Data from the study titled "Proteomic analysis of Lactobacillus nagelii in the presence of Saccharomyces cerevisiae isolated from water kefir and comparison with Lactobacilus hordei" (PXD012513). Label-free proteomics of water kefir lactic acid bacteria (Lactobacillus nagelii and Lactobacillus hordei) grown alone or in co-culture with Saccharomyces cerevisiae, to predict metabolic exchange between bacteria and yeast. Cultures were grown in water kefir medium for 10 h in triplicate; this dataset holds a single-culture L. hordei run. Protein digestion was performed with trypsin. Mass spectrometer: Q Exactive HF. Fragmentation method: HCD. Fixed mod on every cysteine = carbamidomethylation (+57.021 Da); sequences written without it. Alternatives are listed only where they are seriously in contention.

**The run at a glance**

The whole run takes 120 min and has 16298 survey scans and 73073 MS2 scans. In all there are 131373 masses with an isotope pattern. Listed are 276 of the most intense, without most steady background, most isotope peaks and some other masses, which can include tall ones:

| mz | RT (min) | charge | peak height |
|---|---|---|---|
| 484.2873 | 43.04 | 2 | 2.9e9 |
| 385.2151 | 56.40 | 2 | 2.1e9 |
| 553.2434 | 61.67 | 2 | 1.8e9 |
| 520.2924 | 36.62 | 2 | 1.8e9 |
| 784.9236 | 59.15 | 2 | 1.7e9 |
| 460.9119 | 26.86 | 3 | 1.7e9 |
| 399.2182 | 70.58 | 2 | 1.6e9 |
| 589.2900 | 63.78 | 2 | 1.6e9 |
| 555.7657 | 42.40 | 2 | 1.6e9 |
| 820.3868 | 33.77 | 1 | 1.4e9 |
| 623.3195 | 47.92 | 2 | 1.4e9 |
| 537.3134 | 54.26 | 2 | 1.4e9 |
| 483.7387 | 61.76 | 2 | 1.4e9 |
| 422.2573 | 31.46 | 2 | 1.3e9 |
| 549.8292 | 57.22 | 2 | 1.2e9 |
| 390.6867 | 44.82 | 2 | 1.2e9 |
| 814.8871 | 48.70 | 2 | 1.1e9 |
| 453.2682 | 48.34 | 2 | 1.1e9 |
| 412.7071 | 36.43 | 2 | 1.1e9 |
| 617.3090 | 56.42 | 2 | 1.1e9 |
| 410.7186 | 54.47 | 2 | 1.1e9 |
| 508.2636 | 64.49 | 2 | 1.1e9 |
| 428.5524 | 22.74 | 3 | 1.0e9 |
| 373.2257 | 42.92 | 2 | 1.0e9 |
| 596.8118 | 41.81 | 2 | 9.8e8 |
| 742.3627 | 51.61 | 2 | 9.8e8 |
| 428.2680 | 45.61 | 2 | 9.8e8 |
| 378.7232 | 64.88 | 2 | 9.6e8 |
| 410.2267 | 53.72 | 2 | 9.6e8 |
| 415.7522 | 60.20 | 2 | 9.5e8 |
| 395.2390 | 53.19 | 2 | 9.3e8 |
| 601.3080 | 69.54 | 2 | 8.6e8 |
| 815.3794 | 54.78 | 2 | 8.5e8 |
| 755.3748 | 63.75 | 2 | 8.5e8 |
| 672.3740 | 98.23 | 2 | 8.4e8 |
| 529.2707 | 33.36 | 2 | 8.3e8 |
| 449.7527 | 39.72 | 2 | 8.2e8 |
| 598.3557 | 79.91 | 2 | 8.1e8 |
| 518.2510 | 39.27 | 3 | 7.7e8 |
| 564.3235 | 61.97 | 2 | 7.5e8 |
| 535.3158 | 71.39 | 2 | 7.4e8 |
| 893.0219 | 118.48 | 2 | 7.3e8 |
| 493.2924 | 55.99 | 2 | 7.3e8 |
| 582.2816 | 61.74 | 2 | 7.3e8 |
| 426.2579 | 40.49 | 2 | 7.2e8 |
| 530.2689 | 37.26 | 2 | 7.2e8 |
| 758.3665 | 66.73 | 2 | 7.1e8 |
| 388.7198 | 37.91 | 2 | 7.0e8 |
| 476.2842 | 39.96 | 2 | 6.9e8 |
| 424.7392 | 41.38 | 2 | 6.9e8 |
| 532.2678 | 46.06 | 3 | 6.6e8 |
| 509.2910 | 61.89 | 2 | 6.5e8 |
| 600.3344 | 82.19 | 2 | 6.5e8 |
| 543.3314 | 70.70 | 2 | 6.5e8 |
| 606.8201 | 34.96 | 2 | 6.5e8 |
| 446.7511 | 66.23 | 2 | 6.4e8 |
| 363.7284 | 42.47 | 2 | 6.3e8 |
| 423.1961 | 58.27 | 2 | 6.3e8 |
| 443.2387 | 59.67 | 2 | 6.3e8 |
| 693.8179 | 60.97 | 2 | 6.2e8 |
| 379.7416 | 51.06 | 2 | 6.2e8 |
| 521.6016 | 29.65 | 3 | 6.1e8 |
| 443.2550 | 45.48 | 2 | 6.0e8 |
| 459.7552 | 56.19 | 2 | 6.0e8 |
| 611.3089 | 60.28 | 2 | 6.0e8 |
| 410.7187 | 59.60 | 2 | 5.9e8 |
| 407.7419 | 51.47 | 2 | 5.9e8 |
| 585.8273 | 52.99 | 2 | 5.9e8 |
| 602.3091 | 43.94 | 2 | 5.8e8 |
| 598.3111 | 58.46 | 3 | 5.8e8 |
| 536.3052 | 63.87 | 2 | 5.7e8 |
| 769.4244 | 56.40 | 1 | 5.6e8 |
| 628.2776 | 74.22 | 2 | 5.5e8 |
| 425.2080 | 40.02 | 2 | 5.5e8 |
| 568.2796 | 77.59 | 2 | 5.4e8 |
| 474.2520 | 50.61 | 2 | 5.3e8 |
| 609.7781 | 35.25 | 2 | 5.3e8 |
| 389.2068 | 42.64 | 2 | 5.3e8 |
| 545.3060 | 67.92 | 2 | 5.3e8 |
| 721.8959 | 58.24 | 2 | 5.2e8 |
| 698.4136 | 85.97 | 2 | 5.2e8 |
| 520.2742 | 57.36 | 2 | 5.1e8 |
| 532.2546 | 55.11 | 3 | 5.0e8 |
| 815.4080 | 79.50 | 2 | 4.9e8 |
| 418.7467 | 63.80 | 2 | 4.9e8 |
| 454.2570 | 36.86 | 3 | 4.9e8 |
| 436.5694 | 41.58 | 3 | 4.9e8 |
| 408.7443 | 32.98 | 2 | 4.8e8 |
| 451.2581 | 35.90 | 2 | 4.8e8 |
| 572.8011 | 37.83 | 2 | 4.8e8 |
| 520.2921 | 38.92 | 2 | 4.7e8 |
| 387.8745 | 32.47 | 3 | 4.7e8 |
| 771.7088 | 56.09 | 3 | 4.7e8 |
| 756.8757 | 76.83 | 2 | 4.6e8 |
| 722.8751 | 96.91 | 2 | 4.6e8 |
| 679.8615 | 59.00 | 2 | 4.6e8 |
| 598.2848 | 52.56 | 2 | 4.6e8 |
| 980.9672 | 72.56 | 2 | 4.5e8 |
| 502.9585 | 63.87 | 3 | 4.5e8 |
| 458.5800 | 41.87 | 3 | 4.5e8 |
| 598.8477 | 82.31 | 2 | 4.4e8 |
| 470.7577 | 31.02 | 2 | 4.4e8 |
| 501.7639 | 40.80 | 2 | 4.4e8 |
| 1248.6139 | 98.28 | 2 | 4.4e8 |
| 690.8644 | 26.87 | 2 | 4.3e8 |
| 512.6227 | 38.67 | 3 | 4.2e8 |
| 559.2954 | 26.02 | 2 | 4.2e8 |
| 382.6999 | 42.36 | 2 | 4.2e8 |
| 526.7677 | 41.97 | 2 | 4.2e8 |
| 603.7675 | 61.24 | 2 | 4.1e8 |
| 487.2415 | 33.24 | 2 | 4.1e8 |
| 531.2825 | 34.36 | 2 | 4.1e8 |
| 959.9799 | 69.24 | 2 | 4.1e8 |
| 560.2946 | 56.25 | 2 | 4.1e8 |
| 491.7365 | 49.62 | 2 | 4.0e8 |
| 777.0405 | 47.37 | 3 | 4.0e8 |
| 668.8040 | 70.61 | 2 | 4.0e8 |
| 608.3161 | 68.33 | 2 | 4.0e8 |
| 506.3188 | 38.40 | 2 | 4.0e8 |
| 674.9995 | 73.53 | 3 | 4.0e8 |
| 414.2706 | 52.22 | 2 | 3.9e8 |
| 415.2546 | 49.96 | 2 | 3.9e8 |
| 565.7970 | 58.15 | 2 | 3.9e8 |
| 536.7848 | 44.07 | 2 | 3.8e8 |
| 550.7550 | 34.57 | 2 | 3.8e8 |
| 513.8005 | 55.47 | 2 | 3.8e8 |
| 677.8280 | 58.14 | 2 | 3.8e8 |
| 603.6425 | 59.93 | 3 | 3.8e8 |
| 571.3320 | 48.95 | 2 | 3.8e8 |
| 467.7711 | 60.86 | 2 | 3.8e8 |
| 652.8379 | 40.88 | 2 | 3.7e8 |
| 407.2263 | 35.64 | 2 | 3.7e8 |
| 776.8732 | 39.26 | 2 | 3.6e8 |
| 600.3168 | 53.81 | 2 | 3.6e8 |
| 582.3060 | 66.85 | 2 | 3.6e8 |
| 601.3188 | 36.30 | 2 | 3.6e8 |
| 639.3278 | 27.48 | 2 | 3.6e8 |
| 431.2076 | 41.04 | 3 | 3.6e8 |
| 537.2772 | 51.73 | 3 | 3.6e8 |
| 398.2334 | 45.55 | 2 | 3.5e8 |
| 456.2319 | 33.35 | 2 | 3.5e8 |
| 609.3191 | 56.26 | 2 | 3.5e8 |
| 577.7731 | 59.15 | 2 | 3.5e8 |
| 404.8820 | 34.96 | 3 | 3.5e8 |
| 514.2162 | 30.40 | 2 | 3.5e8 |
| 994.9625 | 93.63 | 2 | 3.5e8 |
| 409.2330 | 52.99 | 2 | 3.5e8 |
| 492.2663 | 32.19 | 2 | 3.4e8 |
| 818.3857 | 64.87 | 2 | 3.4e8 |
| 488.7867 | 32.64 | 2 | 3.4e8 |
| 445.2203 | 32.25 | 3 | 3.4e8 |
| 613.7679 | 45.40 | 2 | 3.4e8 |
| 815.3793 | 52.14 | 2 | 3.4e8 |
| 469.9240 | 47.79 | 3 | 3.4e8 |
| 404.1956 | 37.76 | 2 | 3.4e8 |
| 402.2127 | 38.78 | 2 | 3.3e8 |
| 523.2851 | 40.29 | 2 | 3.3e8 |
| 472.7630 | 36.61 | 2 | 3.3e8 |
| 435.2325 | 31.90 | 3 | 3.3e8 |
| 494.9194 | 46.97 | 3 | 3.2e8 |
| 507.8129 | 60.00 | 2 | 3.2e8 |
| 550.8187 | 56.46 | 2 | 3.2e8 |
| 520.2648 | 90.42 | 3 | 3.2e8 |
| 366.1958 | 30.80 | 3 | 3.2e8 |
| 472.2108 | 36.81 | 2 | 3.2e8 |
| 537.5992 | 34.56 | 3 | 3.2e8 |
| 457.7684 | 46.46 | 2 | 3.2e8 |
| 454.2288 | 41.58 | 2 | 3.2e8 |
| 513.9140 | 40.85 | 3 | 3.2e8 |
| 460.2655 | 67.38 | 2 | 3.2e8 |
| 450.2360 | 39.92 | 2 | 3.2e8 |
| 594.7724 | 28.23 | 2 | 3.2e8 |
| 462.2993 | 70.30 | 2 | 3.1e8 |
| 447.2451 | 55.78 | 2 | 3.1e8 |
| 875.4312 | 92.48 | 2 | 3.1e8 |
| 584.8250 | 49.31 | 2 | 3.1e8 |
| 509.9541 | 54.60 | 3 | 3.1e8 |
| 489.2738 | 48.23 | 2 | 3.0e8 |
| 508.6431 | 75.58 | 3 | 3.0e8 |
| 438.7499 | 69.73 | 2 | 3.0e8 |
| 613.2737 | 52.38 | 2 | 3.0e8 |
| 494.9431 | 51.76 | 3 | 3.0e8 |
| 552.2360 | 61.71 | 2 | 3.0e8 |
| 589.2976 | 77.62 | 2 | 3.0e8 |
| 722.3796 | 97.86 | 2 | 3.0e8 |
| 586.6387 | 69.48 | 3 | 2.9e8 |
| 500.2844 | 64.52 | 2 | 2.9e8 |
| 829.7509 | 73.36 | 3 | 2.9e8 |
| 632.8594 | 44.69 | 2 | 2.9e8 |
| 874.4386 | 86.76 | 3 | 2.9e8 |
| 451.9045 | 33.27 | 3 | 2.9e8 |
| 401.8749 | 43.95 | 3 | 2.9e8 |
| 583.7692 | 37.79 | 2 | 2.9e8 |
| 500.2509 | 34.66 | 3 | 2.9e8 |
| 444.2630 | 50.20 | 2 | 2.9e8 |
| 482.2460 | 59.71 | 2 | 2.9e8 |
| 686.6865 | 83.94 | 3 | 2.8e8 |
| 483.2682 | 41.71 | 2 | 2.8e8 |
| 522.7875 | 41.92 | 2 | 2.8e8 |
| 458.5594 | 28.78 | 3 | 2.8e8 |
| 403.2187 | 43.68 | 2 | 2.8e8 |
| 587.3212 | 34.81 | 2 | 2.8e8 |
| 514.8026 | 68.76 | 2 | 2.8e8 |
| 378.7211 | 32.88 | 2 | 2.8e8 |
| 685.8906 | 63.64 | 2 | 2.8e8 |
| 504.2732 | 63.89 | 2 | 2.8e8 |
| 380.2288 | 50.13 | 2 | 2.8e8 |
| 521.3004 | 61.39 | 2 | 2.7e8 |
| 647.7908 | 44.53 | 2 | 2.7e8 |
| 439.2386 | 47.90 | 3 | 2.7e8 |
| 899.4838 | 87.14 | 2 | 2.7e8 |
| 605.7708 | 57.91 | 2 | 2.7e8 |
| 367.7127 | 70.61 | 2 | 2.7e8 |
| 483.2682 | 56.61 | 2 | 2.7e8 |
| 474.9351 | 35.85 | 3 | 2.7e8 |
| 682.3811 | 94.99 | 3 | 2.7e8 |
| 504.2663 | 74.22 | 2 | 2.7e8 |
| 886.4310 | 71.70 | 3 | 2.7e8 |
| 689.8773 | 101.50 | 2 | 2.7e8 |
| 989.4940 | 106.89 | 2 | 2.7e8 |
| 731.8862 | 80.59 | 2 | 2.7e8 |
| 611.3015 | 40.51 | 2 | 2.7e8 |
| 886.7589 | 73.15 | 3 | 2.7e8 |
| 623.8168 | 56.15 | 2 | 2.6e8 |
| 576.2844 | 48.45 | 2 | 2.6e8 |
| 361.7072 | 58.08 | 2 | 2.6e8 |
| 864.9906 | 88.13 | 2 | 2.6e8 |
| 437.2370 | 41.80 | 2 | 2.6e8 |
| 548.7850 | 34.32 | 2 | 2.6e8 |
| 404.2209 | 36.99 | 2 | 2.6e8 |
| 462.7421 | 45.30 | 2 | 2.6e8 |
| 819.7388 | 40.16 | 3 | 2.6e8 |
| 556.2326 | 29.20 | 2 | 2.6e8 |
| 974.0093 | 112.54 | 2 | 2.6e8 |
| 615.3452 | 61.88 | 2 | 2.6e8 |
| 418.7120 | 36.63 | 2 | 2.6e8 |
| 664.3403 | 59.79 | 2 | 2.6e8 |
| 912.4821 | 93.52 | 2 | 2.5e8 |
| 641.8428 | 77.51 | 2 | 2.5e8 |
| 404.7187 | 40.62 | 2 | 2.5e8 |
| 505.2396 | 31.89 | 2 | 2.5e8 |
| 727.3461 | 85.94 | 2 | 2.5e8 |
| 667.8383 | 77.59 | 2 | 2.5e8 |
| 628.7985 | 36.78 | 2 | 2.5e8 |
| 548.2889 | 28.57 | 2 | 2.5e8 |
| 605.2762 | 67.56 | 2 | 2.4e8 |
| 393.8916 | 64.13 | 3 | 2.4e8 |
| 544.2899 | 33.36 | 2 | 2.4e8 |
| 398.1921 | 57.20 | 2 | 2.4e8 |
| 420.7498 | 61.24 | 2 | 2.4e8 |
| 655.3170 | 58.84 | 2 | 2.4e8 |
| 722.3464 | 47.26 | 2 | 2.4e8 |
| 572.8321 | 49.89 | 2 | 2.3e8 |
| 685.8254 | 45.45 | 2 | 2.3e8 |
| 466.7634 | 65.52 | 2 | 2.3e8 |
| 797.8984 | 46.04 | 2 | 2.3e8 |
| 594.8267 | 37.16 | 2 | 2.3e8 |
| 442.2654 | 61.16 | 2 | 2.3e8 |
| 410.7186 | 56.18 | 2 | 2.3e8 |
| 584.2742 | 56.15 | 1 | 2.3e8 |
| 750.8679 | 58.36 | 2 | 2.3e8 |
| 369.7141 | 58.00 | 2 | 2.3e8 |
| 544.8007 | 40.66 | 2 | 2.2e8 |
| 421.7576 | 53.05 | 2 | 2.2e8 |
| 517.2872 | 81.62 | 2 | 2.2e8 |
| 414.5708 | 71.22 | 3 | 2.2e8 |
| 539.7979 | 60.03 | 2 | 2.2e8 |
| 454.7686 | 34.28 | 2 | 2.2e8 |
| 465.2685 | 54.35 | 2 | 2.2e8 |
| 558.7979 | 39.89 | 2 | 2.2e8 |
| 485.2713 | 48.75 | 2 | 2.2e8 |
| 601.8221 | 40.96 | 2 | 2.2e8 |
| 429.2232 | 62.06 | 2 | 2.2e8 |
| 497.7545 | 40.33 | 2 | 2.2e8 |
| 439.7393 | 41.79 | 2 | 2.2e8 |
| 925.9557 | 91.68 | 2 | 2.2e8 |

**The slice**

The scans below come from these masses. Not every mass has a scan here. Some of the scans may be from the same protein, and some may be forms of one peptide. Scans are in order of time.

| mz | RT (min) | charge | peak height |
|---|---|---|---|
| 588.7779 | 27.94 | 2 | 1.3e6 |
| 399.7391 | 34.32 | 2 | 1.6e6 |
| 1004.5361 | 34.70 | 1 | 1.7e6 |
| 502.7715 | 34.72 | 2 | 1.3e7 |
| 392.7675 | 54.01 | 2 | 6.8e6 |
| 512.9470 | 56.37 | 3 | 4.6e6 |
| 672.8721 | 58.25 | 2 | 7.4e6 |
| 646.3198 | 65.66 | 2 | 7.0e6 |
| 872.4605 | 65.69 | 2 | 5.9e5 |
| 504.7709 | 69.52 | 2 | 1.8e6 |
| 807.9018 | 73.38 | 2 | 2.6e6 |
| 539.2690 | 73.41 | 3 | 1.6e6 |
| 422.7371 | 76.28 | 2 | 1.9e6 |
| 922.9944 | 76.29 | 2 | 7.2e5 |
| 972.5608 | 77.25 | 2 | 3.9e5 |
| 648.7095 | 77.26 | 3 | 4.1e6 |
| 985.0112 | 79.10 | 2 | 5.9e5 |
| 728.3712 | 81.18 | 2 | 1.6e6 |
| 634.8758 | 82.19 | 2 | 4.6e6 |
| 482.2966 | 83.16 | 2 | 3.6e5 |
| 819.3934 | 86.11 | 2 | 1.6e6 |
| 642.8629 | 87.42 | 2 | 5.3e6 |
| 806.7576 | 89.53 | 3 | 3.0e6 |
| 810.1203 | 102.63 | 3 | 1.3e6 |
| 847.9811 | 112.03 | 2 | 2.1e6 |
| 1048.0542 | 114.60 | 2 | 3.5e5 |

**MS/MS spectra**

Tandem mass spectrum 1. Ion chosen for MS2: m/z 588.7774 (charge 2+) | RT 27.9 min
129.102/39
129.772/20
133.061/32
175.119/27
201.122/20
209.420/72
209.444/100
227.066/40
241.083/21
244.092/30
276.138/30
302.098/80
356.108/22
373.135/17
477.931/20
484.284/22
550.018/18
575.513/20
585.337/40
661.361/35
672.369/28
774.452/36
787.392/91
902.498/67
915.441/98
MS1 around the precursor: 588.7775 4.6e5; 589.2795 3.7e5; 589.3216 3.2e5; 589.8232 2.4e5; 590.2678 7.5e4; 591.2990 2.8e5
Ions assigned: no ion series assigned
Proposed peptide: no reliable match

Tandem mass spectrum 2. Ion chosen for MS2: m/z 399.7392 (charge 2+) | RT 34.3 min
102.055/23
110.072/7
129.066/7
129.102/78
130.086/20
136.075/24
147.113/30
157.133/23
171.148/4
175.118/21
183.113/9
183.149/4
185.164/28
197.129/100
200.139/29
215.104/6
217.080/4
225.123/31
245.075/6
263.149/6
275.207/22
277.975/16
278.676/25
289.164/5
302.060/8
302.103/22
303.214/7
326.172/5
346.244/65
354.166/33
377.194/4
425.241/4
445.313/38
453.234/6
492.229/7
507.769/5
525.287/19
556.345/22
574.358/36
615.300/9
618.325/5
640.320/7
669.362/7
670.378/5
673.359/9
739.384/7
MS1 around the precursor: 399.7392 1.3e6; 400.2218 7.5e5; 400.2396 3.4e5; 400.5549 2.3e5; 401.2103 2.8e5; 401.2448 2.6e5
Ions assigned: y(1) 147.11, y(2) 275.21, y(3) 346.24, y(4) 445.31, y(5) 574.36, b(2) 225.12, b(3) 354.17, b(4) 453.23, y(1)-H2O 129.10, y(1)-NH3 130.09, y(5)-H2O 556.35, y(5)-H2O++ 278.68, a(2) 197.13, a(3) 326.17, a(4) 425.24, int AK 200.14, immonium E 102.06
Proposed peptide: (pyro)-QIEVAKK
Chance of being right: 0.99

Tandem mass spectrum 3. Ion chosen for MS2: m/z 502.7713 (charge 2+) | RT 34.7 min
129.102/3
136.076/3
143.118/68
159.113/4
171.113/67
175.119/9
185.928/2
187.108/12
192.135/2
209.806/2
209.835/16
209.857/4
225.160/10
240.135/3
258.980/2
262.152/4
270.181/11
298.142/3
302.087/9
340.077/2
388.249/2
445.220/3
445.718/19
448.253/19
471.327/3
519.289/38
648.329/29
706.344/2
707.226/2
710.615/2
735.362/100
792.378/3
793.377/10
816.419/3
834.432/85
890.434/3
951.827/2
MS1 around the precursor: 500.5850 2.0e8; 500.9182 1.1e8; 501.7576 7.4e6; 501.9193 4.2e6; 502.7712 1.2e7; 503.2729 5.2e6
Ions assigned: y(1) 175.12, y(2) 262.15, y(4) 448.25, y(5) 519.29, y(6) 648.33, y(7) 735.36, y(8) 834.43, b(2) 171.11, b(3) 270.18, y(8)-H2O 816.42, a(2) 143.12, int VS-CO 159.11, int VS 187.11
Proposed peptide: AVVSEASVSR
Chance of being right: 0.99

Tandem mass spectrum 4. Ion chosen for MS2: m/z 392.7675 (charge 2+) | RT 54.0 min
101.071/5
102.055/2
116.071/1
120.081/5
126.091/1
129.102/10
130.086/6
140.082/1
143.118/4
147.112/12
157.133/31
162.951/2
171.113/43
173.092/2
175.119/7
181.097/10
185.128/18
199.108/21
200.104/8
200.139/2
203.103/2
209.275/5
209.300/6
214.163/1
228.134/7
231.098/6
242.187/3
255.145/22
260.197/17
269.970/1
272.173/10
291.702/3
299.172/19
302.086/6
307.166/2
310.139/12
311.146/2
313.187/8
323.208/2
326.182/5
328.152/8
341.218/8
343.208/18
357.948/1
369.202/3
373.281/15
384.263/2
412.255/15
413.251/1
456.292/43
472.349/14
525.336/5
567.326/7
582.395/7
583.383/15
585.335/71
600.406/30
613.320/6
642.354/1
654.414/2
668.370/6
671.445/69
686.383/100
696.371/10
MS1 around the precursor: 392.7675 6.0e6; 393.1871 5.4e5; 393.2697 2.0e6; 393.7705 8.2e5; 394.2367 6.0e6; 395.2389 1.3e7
Ions assigned: y(1) 147.11, y(2) 260.20, y(3) 373.28, y(4) 472.35, y(5) 600.41, y(6) 671.45, b(2) 185.13, b(3) 313.19, b(4) 412.26, b(5) 525.34, y(1)-H2O 129.10, y(1)-NH3 130.09, y(2)-H2O 242.19, y(5)-NH3 583.38, y(6)-NH3 654.41, a(2) 157.13, a(4) 384.26, int AQV 299.17, int QVI 341.22, immonium Q 101.07
Proposed peptide: IAQVILK
Chance of being right: 0.98

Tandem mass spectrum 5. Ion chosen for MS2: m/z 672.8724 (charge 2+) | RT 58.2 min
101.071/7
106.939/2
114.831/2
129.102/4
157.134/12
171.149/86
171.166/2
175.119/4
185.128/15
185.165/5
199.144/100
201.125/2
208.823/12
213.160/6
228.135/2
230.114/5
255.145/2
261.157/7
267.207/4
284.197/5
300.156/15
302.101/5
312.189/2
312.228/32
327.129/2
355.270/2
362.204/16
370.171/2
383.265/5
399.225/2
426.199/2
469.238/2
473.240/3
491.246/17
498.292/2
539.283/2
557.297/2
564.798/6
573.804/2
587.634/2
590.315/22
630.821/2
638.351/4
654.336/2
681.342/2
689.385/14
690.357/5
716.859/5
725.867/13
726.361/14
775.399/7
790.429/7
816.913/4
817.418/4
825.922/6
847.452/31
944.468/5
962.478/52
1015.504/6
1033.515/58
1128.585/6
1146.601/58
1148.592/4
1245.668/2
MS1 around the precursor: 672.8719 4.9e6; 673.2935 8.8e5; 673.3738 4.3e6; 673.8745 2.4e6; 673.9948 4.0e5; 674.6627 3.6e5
Ions assigned: y(3) 261.16, y(4) 362.20, y(5) 491.25, y(6) 590.32, y(7) 689.39, y(8) 790.43, y(9) 847.45, y(10) 962.48, y(11) 1033.52, y(12) 1146.60, y(12)++ 573.80, y(13) 1245.67, b(2) 199.14, b(3) 312.23, b(4) 383.27, b(5) 498.29, y(1)-H2O 129.10, y(5)-H2O 473.24, y(10)-H2O 944.47, y(11)-H2O 1015.50, y(12)-H2O 1128.59, y(12)-H2O++ 564.80, b(7)-H2O 638.35, a(2) 171.15, a(4) 355.27, int LA-CO 157.13, int LA 185.13, int VL-CO 185.17, int TV 201.13, int VL 213.16, int VLA 284.20, int LAD 300.16, int VLAD 399.23
Proposed peptide: VVLADGTVVETGGK
Chance of being right: 0.99

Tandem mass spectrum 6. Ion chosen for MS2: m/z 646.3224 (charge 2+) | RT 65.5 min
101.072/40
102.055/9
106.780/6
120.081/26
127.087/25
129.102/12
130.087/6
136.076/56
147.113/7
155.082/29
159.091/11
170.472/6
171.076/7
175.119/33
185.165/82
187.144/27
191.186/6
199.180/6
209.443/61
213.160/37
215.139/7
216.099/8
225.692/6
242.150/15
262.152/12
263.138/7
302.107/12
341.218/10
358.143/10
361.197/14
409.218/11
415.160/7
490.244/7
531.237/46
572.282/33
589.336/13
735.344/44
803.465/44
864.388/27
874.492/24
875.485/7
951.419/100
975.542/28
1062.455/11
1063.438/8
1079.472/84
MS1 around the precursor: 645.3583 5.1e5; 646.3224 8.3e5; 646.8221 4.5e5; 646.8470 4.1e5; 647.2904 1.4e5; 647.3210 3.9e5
Ions assigned: y(1) 175.12, y(2) 262.15, y(3) 409.22, y(4) 572.28, y(5) 735.34, y(6) 864.39, y(7) 951.42, y(8) 1079.47, b(2) 213.16, b(3) 341.22, y(8)-NH3 1062.46, y(8)-H2O++ 531.24, a(2) 185.17, int QS 216.10, int LQ 242.15, immonium Q 101.07, immonium E 102.06, immonium F 120.08, immonium Y 136.08
Proposed peptide: VLQSEYYFSR
Chance of being right: 0.90

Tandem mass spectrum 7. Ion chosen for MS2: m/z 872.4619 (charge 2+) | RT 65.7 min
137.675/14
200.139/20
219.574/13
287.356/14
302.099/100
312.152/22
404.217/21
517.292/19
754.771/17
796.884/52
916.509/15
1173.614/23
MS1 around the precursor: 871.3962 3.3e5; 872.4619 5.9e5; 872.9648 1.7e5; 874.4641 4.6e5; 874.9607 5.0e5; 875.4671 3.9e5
Ions assigned: y(3) 404.22, y(4) 517.29, y(8) 916.51, y(10) 1173.61, b(3)-H2O 312.15
Proposed peptide: ISELQEQNATILQEK
Chance of being right: 0.90

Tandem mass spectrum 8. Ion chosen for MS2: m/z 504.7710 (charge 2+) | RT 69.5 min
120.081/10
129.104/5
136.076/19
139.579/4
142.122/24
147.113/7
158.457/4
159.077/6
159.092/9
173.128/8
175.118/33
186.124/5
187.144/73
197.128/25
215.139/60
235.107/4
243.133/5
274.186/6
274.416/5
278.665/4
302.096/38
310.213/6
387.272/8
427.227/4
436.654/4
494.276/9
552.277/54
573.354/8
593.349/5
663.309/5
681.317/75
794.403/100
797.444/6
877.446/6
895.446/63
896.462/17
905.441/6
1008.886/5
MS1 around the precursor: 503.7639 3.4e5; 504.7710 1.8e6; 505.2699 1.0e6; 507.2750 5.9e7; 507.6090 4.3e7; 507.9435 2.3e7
Ions assigned: y(1) 175.12, y(4) 552.28, y(5) 681.32, y(6) 794.40, y(7) 895.45, b(2) 215.14, y(5)-H2O 663.31, y(7)-H2O 877.45, b(2)-H2O 197.13, b(3)-H2O 310.21, a(2) 187.14, int IE 243.13, immonium F 120.08
Proposed peptide: ITIETFER
Chance of being right: 0.99

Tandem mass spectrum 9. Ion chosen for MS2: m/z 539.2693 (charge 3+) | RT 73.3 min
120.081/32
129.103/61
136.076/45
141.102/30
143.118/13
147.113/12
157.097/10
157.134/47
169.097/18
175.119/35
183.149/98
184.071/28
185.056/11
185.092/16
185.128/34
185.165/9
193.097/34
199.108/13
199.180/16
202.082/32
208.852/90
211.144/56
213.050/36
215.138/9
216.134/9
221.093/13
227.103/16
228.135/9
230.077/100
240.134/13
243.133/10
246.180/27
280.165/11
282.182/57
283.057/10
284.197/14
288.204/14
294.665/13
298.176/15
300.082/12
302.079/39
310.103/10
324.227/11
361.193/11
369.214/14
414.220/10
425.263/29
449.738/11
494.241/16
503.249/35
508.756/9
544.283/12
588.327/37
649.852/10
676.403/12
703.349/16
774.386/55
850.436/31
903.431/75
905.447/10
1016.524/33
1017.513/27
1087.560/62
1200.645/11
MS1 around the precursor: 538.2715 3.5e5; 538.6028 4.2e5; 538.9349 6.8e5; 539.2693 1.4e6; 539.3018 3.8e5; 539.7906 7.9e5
Ions assigned: y(1) 175.12, y(2) 288.20, y(3) 425.26, y(4) 588.33, y(4)++ 294.67, y(5) 703.35, y(6) 774.39, y(7) 903.43, y(8) 1016.52, y(8)++ 508.76, y(9) 1087.56, y(9)++ 544.28, y(10) 1200.65, b(2) 230.08, b(2)-NH3 213.05, b(3)-NH3 300.08, a(2) 202.08, int SPI-H2O 280.17, int PIA 282.18, int SPI 298.18, int SPIA 369.21, immonium Y 136.08
Proposed peptide: NDSPIALEADYHLR via the M+2 peak
Chance of being right: 0.99

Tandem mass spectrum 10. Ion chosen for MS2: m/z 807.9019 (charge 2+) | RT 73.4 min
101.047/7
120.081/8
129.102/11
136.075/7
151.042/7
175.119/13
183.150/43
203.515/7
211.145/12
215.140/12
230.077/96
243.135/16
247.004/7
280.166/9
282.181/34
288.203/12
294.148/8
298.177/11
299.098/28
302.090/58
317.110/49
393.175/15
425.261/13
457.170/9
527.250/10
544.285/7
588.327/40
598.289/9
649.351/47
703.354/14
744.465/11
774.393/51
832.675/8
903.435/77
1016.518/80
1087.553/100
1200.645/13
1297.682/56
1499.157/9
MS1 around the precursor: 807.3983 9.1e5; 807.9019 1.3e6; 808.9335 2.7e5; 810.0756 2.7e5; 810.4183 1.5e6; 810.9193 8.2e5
Ions assigned: y(1) 175.12, y(2) 288.20, y(3) 425.26, y(4) 588.33, y(5) 703.35, y(6) 774.39, y(7) 903.44, y(8) 1016.52, y(9) 1087.55, y(9)++ 544.29, y(10) 1200.65, y(11) 1297.68, y(11)++ 649.35, b(2) 230.08, b(3) 317.11, b(5) 527.25, b(6) 598.29, b(3)-H2O 299.10, int PI-CO 183.15, int PI 211.15, int LE-CO 215.14, int LE 243.14, int SPI-H2O 280.17, int PIA 282.18, int SPI 298.18, immonium Y 136.08
Proposed peptide: NDSPIALEADYHLR via the M+1 peak
Chance of being right: 0.99

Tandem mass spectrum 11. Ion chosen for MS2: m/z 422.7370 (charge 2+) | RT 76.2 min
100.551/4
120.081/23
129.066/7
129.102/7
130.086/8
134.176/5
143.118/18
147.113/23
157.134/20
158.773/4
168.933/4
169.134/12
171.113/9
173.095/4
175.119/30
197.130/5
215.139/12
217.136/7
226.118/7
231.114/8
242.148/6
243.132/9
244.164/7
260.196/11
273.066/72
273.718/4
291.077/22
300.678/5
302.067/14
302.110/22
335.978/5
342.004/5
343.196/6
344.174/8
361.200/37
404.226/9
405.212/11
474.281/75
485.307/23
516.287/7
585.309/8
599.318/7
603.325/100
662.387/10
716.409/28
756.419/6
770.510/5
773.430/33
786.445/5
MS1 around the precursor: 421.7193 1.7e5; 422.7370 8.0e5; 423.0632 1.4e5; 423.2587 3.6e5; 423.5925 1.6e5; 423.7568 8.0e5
Ions assigned: y(1) 147.11, y(5) 603.33, y(6) 716.41, y(7) 773.43, b(2) 129.07, b(3) 242.15, y(1)-H2O 129.10, y(1)-NH3 130.09, y(5)-H2O 585.31
Proposed peptide: AGINRDAK
Chance of being right: 0.40

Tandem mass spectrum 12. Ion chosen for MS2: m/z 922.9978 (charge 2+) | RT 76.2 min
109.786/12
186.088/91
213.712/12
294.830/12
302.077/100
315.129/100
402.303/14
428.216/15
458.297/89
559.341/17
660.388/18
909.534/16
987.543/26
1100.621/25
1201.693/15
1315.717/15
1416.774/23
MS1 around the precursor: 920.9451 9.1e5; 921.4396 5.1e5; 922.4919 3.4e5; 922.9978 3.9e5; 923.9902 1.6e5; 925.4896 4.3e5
Ions assigned: y(4) 458.30, y(5) 559.34, y(6) 660.39, y(9) 987.54, y(10) 1100.62, y(11) 1201.69, y(12) 1315.72, y(13) 1416.77, b(2) 186.09, b(3) 315.13, b(4) 428.22
Proposed peptide: NAEITNTLNNVTTPTIK via the M+1 peak
Chance of being right: 0.99

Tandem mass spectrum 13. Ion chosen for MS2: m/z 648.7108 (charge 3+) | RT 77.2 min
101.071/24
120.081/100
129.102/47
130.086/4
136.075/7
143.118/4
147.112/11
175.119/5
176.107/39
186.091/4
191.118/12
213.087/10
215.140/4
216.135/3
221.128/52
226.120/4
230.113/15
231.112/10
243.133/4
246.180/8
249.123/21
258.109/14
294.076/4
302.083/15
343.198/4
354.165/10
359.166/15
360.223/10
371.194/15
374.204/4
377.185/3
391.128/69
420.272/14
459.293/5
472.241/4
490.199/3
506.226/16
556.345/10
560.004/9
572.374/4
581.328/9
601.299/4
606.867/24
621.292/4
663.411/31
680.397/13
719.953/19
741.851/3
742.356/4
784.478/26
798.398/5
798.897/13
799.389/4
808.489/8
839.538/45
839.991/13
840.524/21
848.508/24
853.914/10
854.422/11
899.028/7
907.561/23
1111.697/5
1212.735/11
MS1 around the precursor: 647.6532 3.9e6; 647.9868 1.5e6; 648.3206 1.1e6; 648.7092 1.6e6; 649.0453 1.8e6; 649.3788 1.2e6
Ions assigned: y(1) 147.11, y(2) 246.18, y(3) 360.22, y(4) 459.29, y(5) 572.37, y(8) 839.54, y(8)++ 420.27, y(11) 1111.70, y(11)++ 556.35, y(12) 1212.74, y(12)++ 606.87, y(13)++ 663.41, y(14)++ 719.95, y(15)++ 784.48, y(16)++ 848.51, y(17)++ 899.03, b(2) 249.12, b(3) 377.19, b(4) 506.23, y(1)-H2O 129.10, y(1)-NH3 130.09, y(3)-NH3 343.20, y(16)-NH3++ 839.99, b(2)-H2O 231.11, b(3)-H2O 359.17, b(5)-H2O 601.30, a(2) 221.13, int IT 215.14, int SK 216.14, int TQ 230.11, int EI 243.13, int QE 258.11, int QEI 371.19, int TGSK 374.20, int TQEI 472.24, immonium Q 101.07, immonium F 120.08
Proposed peptide: FTQEIITGSKPAVLVNVK
Chance of being right: 0.99

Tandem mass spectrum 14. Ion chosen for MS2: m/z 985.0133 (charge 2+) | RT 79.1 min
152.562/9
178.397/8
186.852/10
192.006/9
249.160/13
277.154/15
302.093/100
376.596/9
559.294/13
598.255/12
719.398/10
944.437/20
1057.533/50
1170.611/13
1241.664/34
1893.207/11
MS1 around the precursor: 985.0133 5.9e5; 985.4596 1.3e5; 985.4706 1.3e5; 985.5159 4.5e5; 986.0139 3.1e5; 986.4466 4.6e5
Ions assigned: y(5) 559.29, y(8) 944.44, y(9) 1057.53, y(10) 1170.61, y(11) 1241.66, b(6)-NH3 598.26
Proposed peptide: IGNSNEIAILQQEAANQR
Chance of being right: 0.90

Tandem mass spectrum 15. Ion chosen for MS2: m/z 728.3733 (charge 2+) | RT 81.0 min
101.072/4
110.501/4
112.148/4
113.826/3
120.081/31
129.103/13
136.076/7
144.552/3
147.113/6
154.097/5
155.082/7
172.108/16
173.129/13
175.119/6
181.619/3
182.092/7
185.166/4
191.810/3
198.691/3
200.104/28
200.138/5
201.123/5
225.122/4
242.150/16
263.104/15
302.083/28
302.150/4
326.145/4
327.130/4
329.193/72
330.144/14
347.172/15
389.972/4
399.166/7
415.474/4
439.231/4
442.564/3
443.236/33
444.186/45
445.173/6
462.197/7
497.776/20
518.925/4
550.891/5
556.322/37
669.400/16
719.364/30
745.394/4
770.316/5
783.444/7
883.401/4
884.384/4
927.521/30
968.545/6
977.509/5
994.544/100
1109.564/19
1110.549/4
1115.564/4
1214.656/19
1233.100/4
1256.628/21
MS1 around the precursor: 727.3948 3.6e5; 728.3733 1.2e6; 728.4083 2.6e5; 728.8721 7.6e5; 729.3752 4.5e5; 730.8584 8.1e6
Ions assigned: y(1) 175.12, y(3) 329.19, y(4) 443.24, y(5) 556.32, y(6) 669.40, y(7) 783.44, y(9) 994.54, y(9)++ 497.78, y(10) 1109.56, y(11) 1256.63, b(2) 200.10, b(3) 347.17, b(4) 462.20, y(9)-NH3 977.51, b(2)-H2O 182.09, b(3)-NH3 330.14, b(4)-H2O 444.19, b(4)-NH3 445.17, b(7)-NH3 770.32, b(8)-NH3 883.40, a(1) 101.07, a(2) 172.11, prec-H2O++ 719.36, int PG 155.08, int FD 263.10, int PNN 326.15, int DPN 327.13, int PNNI 439.23, immonium F 120.08
Proposed peptide: QAFDPNNILNPGR
Chance of being right: 0.99

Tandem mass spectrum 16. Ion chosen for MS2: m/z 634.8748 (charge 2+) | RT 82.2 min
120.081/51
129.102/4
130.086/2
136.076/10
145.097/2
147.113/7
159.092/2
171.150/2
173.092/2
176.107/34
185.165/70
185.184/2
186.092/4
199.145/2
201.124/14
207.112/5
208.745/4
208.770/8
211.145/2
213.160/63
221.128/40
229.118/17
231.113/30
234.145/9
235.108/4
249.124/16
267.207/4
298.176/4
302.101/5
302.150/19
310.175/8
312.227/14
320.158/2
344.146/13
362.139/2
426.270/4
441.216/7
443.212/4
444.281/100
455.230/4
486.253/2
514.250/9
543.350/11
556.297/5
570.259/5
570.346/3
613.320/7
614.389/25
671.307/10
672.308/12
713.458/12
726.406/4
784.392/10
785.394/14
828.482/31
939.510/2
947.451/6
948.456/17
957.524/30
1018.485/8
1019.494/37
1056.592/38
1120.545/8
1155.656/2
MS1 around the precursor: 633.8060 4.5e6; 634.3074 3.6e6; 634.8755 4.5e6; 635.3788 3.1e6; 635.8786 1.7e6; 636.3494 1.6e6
Ions assigned: y(1) 147.11, y(2) 234.15, y(4) 444.28, y(5) 543.35, y(6) 614.39, y(7) 713.46, y(8) 828.48, y(9) 957.52, y(10) 1056.59, y(11) 1155.66, b(2) 213.16, b(3) 312.23, b(5) 556.30, b(7) 726.41, y(1)-H2O 129.10, y(1)-NH3 130.09, y(4)-H2O 426.27, y(9)-H2O 939.51, a(2) 185.17, int VV-CO 171.15, int VV 199.15, int LS 201.12, int PL 211.15, int VE 229.12, int PLS 298.18, int VED 344.15, int VVED 443.21
Proposed peptide: LVVEDVAVPLSK
Chance of being right: 0.99

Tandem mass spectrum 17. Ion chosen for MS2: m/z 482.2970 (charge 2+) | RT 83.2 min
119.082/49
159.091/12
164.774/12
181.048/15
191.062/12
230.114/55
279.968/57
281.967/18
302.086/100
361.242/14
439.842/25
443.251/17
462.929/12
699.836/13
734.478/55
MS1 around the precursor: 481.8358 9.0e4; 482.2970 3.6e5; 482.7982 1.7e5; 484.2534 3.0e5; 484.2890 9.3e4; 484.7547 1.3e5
Ions assigned: y(3) 361.24, y(6) 734.48, b(2) 230.11
Proposed peptide: TQFLLLTK
Chance of being right: 0.30

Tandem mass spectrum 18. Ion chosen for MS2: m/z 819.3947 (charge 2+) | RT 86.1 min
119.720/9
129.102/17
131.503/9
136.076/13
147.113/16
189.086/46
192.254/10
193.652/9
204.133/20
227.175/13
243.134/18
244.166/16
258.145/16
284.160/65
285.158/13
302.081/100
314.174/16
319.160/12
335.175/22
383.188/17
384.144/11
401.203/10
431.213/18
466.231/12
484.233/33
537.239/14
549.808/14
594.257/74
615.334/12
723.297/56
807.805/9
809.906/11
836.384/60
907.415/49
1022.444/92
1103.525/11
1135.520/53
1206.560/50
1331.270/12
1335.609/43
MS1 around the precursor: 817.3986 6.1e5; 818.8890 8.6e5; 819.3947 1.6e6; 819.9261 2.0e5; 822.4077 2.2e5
Ions assigned: y(1) 147.11, y(2) 204.13, y(3) 335.18, y(5) 537.24, y(6) 594.26, y(7) 723.30, y(8) 836.38, y(9) 907.42, y(10) 1022.44, y(11) 1135.52, y(12) 1206.56, y(13) 1335.61, b(2) 189.09, b(4) 431.21, b(6) 615.33, y(1)-H2O 129.10, b(3)-H2O 284.16, b(5)-H2O 484.23, int IE 243.13, int SIEA 401.20
Proposed peptide: TSIEALDALEGSDMGK via the M+1 peak
Chance of being right: 0.99

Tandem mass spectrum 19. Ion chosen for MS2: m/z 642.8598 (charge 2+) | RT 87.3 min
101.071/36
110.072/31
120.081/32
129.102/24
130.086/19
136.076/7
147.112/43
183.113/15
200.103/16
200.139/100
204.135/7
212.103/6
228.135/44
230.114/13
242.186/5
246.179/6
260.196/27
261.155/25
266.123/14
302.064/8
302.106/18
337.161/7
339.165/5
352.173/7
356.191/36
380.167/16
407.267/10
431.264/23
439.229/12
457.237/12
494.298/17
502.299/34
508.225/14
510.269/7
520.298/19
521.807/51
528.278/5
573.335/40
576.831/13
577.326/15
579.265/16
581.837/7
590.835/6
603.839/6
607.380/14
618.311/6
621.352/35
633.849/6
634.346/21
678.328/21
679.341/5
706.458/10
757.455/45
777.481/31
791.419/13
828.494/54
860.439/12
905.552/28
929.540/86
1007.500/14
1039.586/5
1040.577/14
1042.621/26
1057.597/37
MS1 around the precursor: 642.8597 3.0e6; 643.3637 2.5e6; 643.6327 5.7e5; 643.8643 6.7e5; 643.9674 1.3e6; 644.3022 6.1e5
Ions assigned: no ion series assigned
Proposed peptide: not identified

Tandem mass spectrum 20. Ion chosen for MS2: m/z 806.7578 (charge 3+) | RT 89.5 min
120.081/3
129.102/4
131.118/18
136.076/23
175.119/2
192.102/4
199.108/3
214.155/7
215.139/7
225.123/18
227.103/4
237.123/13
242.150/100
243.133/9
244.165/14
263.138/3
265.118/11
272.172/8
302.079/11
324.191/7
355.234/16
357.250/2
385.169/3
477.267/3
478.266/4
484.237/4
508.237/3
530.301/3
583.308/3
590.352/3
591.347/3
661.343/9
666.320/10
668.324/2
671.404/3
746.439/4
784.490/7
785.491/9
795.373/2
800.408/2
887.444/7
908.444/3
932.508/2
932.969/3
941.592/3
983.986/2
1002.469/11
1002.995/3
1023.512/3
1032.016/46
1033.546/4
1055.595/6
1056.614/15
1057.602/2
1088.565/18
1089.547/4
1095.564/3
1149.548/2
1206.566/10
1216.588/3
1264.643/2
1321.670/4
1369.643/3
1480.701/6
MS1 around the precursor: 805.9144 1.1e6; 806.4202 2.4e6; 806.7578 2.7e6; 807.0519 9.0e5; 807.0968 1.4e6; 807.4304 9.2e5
Ions assigned: y(6) 666.32, y(7) 795.37, y(8) 908.44, y(11) 1264.64, y(17)++ 932.97, y(19)++ 1032.02, y(20)++ 1088.57, b(2) 242.15, b(3) 355.23, y(1)-H2O 129.10, y(19)-NH3++ 1023.51, b(2)-NH3 225.12, a(2) 214.16, prec-H2O+++ 800.41, int PT 199.11, int LE-CO 215.14, int LE 243.13, int PTGE 385.17, int PTGEV 484.24, int PTGEVV 583.31, immonium Y 136.08
Proposed peptide: LQLPTGEVVTDEKVLEGYGQNK via the M+1 peak
Chance of being right: 0.90

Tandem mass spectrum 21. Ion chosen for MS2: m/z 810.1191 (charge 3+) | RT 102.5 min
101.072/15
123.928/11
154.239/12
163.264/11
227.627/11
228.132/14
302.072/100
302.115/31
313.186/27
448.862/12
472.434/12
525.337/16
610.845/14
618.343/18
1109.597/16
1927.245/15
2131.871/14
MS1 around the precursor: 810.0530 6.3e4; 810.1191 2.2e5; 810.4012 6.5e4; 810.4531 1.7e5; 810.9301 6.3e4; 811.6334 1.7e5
Ions assigned: y(6) 618.34, b(3) 313.19, b(5) 525.34, b(12)++ 610.85, immonium Q 101.07
Proposed peptide: IAQVILKNPGDAVNYTISELAAK
Chance of being right: 0.60

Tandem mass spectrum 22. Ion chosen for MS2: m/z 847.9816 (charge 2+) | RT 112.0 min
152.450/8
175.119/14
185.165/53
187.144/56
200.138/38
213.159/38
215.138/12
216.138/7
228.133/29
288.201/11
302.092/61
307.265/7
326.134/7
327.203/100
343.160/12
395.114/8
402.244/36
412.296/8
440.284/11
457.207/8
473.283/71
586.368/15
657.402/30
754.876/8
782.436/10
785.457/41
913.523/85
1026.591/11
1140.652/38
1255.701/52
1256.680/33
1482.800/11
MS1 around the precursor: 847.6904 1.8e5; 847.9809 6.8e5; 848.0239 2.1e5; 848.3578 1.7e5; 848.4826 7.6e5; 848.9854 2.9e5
Ions assigned: y(1) 175.12, y(2) 288.20, y(3) 402.24, y(4) 473.28, y(5) 586.37, y(6) 657.40, y(7) 785.46, y(8) 913.52, y(9) 1026.59, y(10) 1140.65, y(13) 1482.80, b(2) 213.16, b(3) 327.20, b(4) 440.28, b(7) 782.44, a(2) 185.17, int IN-CO 200.14, int IN 228.13, int NID 343.16, int NIDN 457.21
Proposed peptide: VINIDNIQQAIANIR
Chance of being right: 0.99

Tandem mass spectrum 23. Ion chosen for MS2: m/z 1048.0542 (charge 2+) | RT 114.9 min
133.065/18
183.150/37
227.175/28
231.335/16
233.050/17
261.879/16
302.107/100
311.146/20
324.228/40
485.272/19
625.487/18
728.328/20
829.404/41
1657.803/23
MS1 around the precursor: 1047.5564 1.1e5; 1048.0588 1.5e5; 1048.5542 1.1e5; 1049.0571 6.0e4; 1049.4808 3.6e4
Ions assigned: y(6) 728.33, y(16) 1657.80, y(16)++ 829.40, b(2) 227.18, b(3) 324.23
Proposed peptide: ILPIPFGNATTGLATFADM(ox)K via the M+1 peak
Chance of being right: 0.60

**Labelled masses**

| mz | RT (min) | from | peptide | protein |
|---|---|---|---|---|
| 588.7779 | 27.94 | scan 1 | unknown | - |
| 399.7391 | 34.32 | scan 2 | (pyro)-QIEVAKK | RpiR family transcriptional regulator (A0A3S6QQH8) |
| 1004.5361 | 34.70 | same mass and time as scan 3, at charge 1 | AVVSEASVSR | RpiR family transcriptional regulator (A0A3S6QQH8) |
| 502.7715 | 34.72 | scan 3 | AVVSEASVSR | RpiR family transcriptional regulator (A0A3S6QQH8) |
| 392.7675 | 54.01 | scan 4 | IAQVILK | RpiR family transcriptional regulator (A0A3S6QQH8) |
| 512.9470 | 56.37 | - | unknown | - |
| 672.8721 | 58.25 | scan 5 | VVLADGTVVETGGK | Lactate dehydrogenase (A0A3S6QWI4) |
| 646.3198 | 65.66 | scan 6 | VLQSEYYFSR | RpiR family transcriptional regulator (A0A3S6QQH8) |
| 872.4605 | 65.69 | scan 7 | ISELQEQNATILQEK | DNA repair protein (A0A3S6QMY1) |
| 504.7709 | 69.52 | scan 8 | ITIETFER | DNA repair protein (A0A3S6QMY1) |
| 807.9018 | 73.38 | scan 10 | NDSPIALEADYHLR via the M+1 peak | RpiR family transcriptional regulator (A0A3S6QQH8) |
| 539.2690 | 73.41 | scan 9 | NDSPIALEADYHLR via the M+2 peak | RpiR family transcriptional regulator (A0A3S6QQH8) |
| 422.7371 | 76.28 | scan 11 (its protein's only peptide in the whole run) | AGINRDAK (only a guess) | STT4, if the peptide is right (rests on one peptide) |
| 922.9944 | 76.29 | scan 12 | NAEITNTLNNVTTPTIK via the M+1 peak | RpiR family transcriptional regulator (A0A3S6QQH8) |
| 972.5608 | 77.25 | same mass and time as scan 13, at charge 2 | FTQEIITGSKPAVLVNVK | Lactate dehydrogenase (A0A3S6QWI4) |
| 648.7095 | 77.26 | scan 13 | FTQEIITGSKPAVLVNVK | Lactate dehydrogenase (A0A3S6QWI4) |
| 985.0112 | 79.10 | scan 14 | IGNSNEIAILQQEAANQR | DNA repair protein (A0A3S6QMY1) |
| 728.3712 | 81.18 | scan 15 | QAFDPNNILNPGR | Lactate dehydrogenase (A0A3S6QWI4) |
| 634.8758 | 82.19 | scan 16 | LVVEDVAVPLSK | Lactate dehydrogenase (A0A3S6QWI4) |
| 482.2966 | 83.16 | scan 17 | TQFLLLTK (only a guess) | DNA repair protein (A0A3S6QMY1), if the peptide is right |
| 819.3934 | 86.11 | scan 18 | TSIEALDALEGSDMGK via the M+1 peak | Lactate dehydrogenase (A0A3S6QWI4) |
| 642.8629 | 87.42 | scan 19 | unknown | - |
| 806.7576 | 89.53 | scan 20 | LQLPTGEVVTDEKVLEGYGQNK via the M+1 peak | Lactate dehydrogenase (A0A3S6QWI4) |
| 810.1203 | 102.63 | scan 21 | IAQVILKNPGDAVNYTISELAAK (uncertain) | RpiR family transcriptional regulator (A0A3S6QQH8), if the peptide is right |
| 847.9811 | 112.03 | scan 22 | VINIDNIQQAIANIR | RpiR family transcriptional regulator (A0A3S6QQH8) |
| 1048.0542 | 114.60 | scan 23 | ILPIPFGNATTGLATFADM(ox)K via the M+1 peak (uncertain) | Lactate dehydrogenase (A0A3S6QWI4), if the peptide is right |

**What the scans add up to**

- Scans 2, 3, 4, 6, 9, 10, 12 and 22: 7 peptides of RpiR family transcriptional regulator (BSQ49_09165, A0A3S6QQH8, Liquorilactobacillus hordei). These scans cover residues 24-30, 47-56, 86-100, 104-120, 195-201, 213-226 and 233-242 of its 279 residues. Scan 21 may belong here too.
- Scans 5, 13, 15, 16, 18 and 20: 6 peptides of Lactate dehydrogenase (BSQ49_10295, A0A3S6QWI4, Liquorilactobacillus hordei). These scans cover residues 8-47, 168-181, 256-271, 334-345 and 441-453 of its 455 residues. Scan 23 may belong here too.
- Scans 7, 8 and 14: 3 peptides of DNA repair protein (BSQ49_03400, A0A3S6QMY1, Liquorilactobacillus hordei). These scans cover residues 214-228, 265-272 and 567-584 of its 740 residues. Scan 17 may belong here too.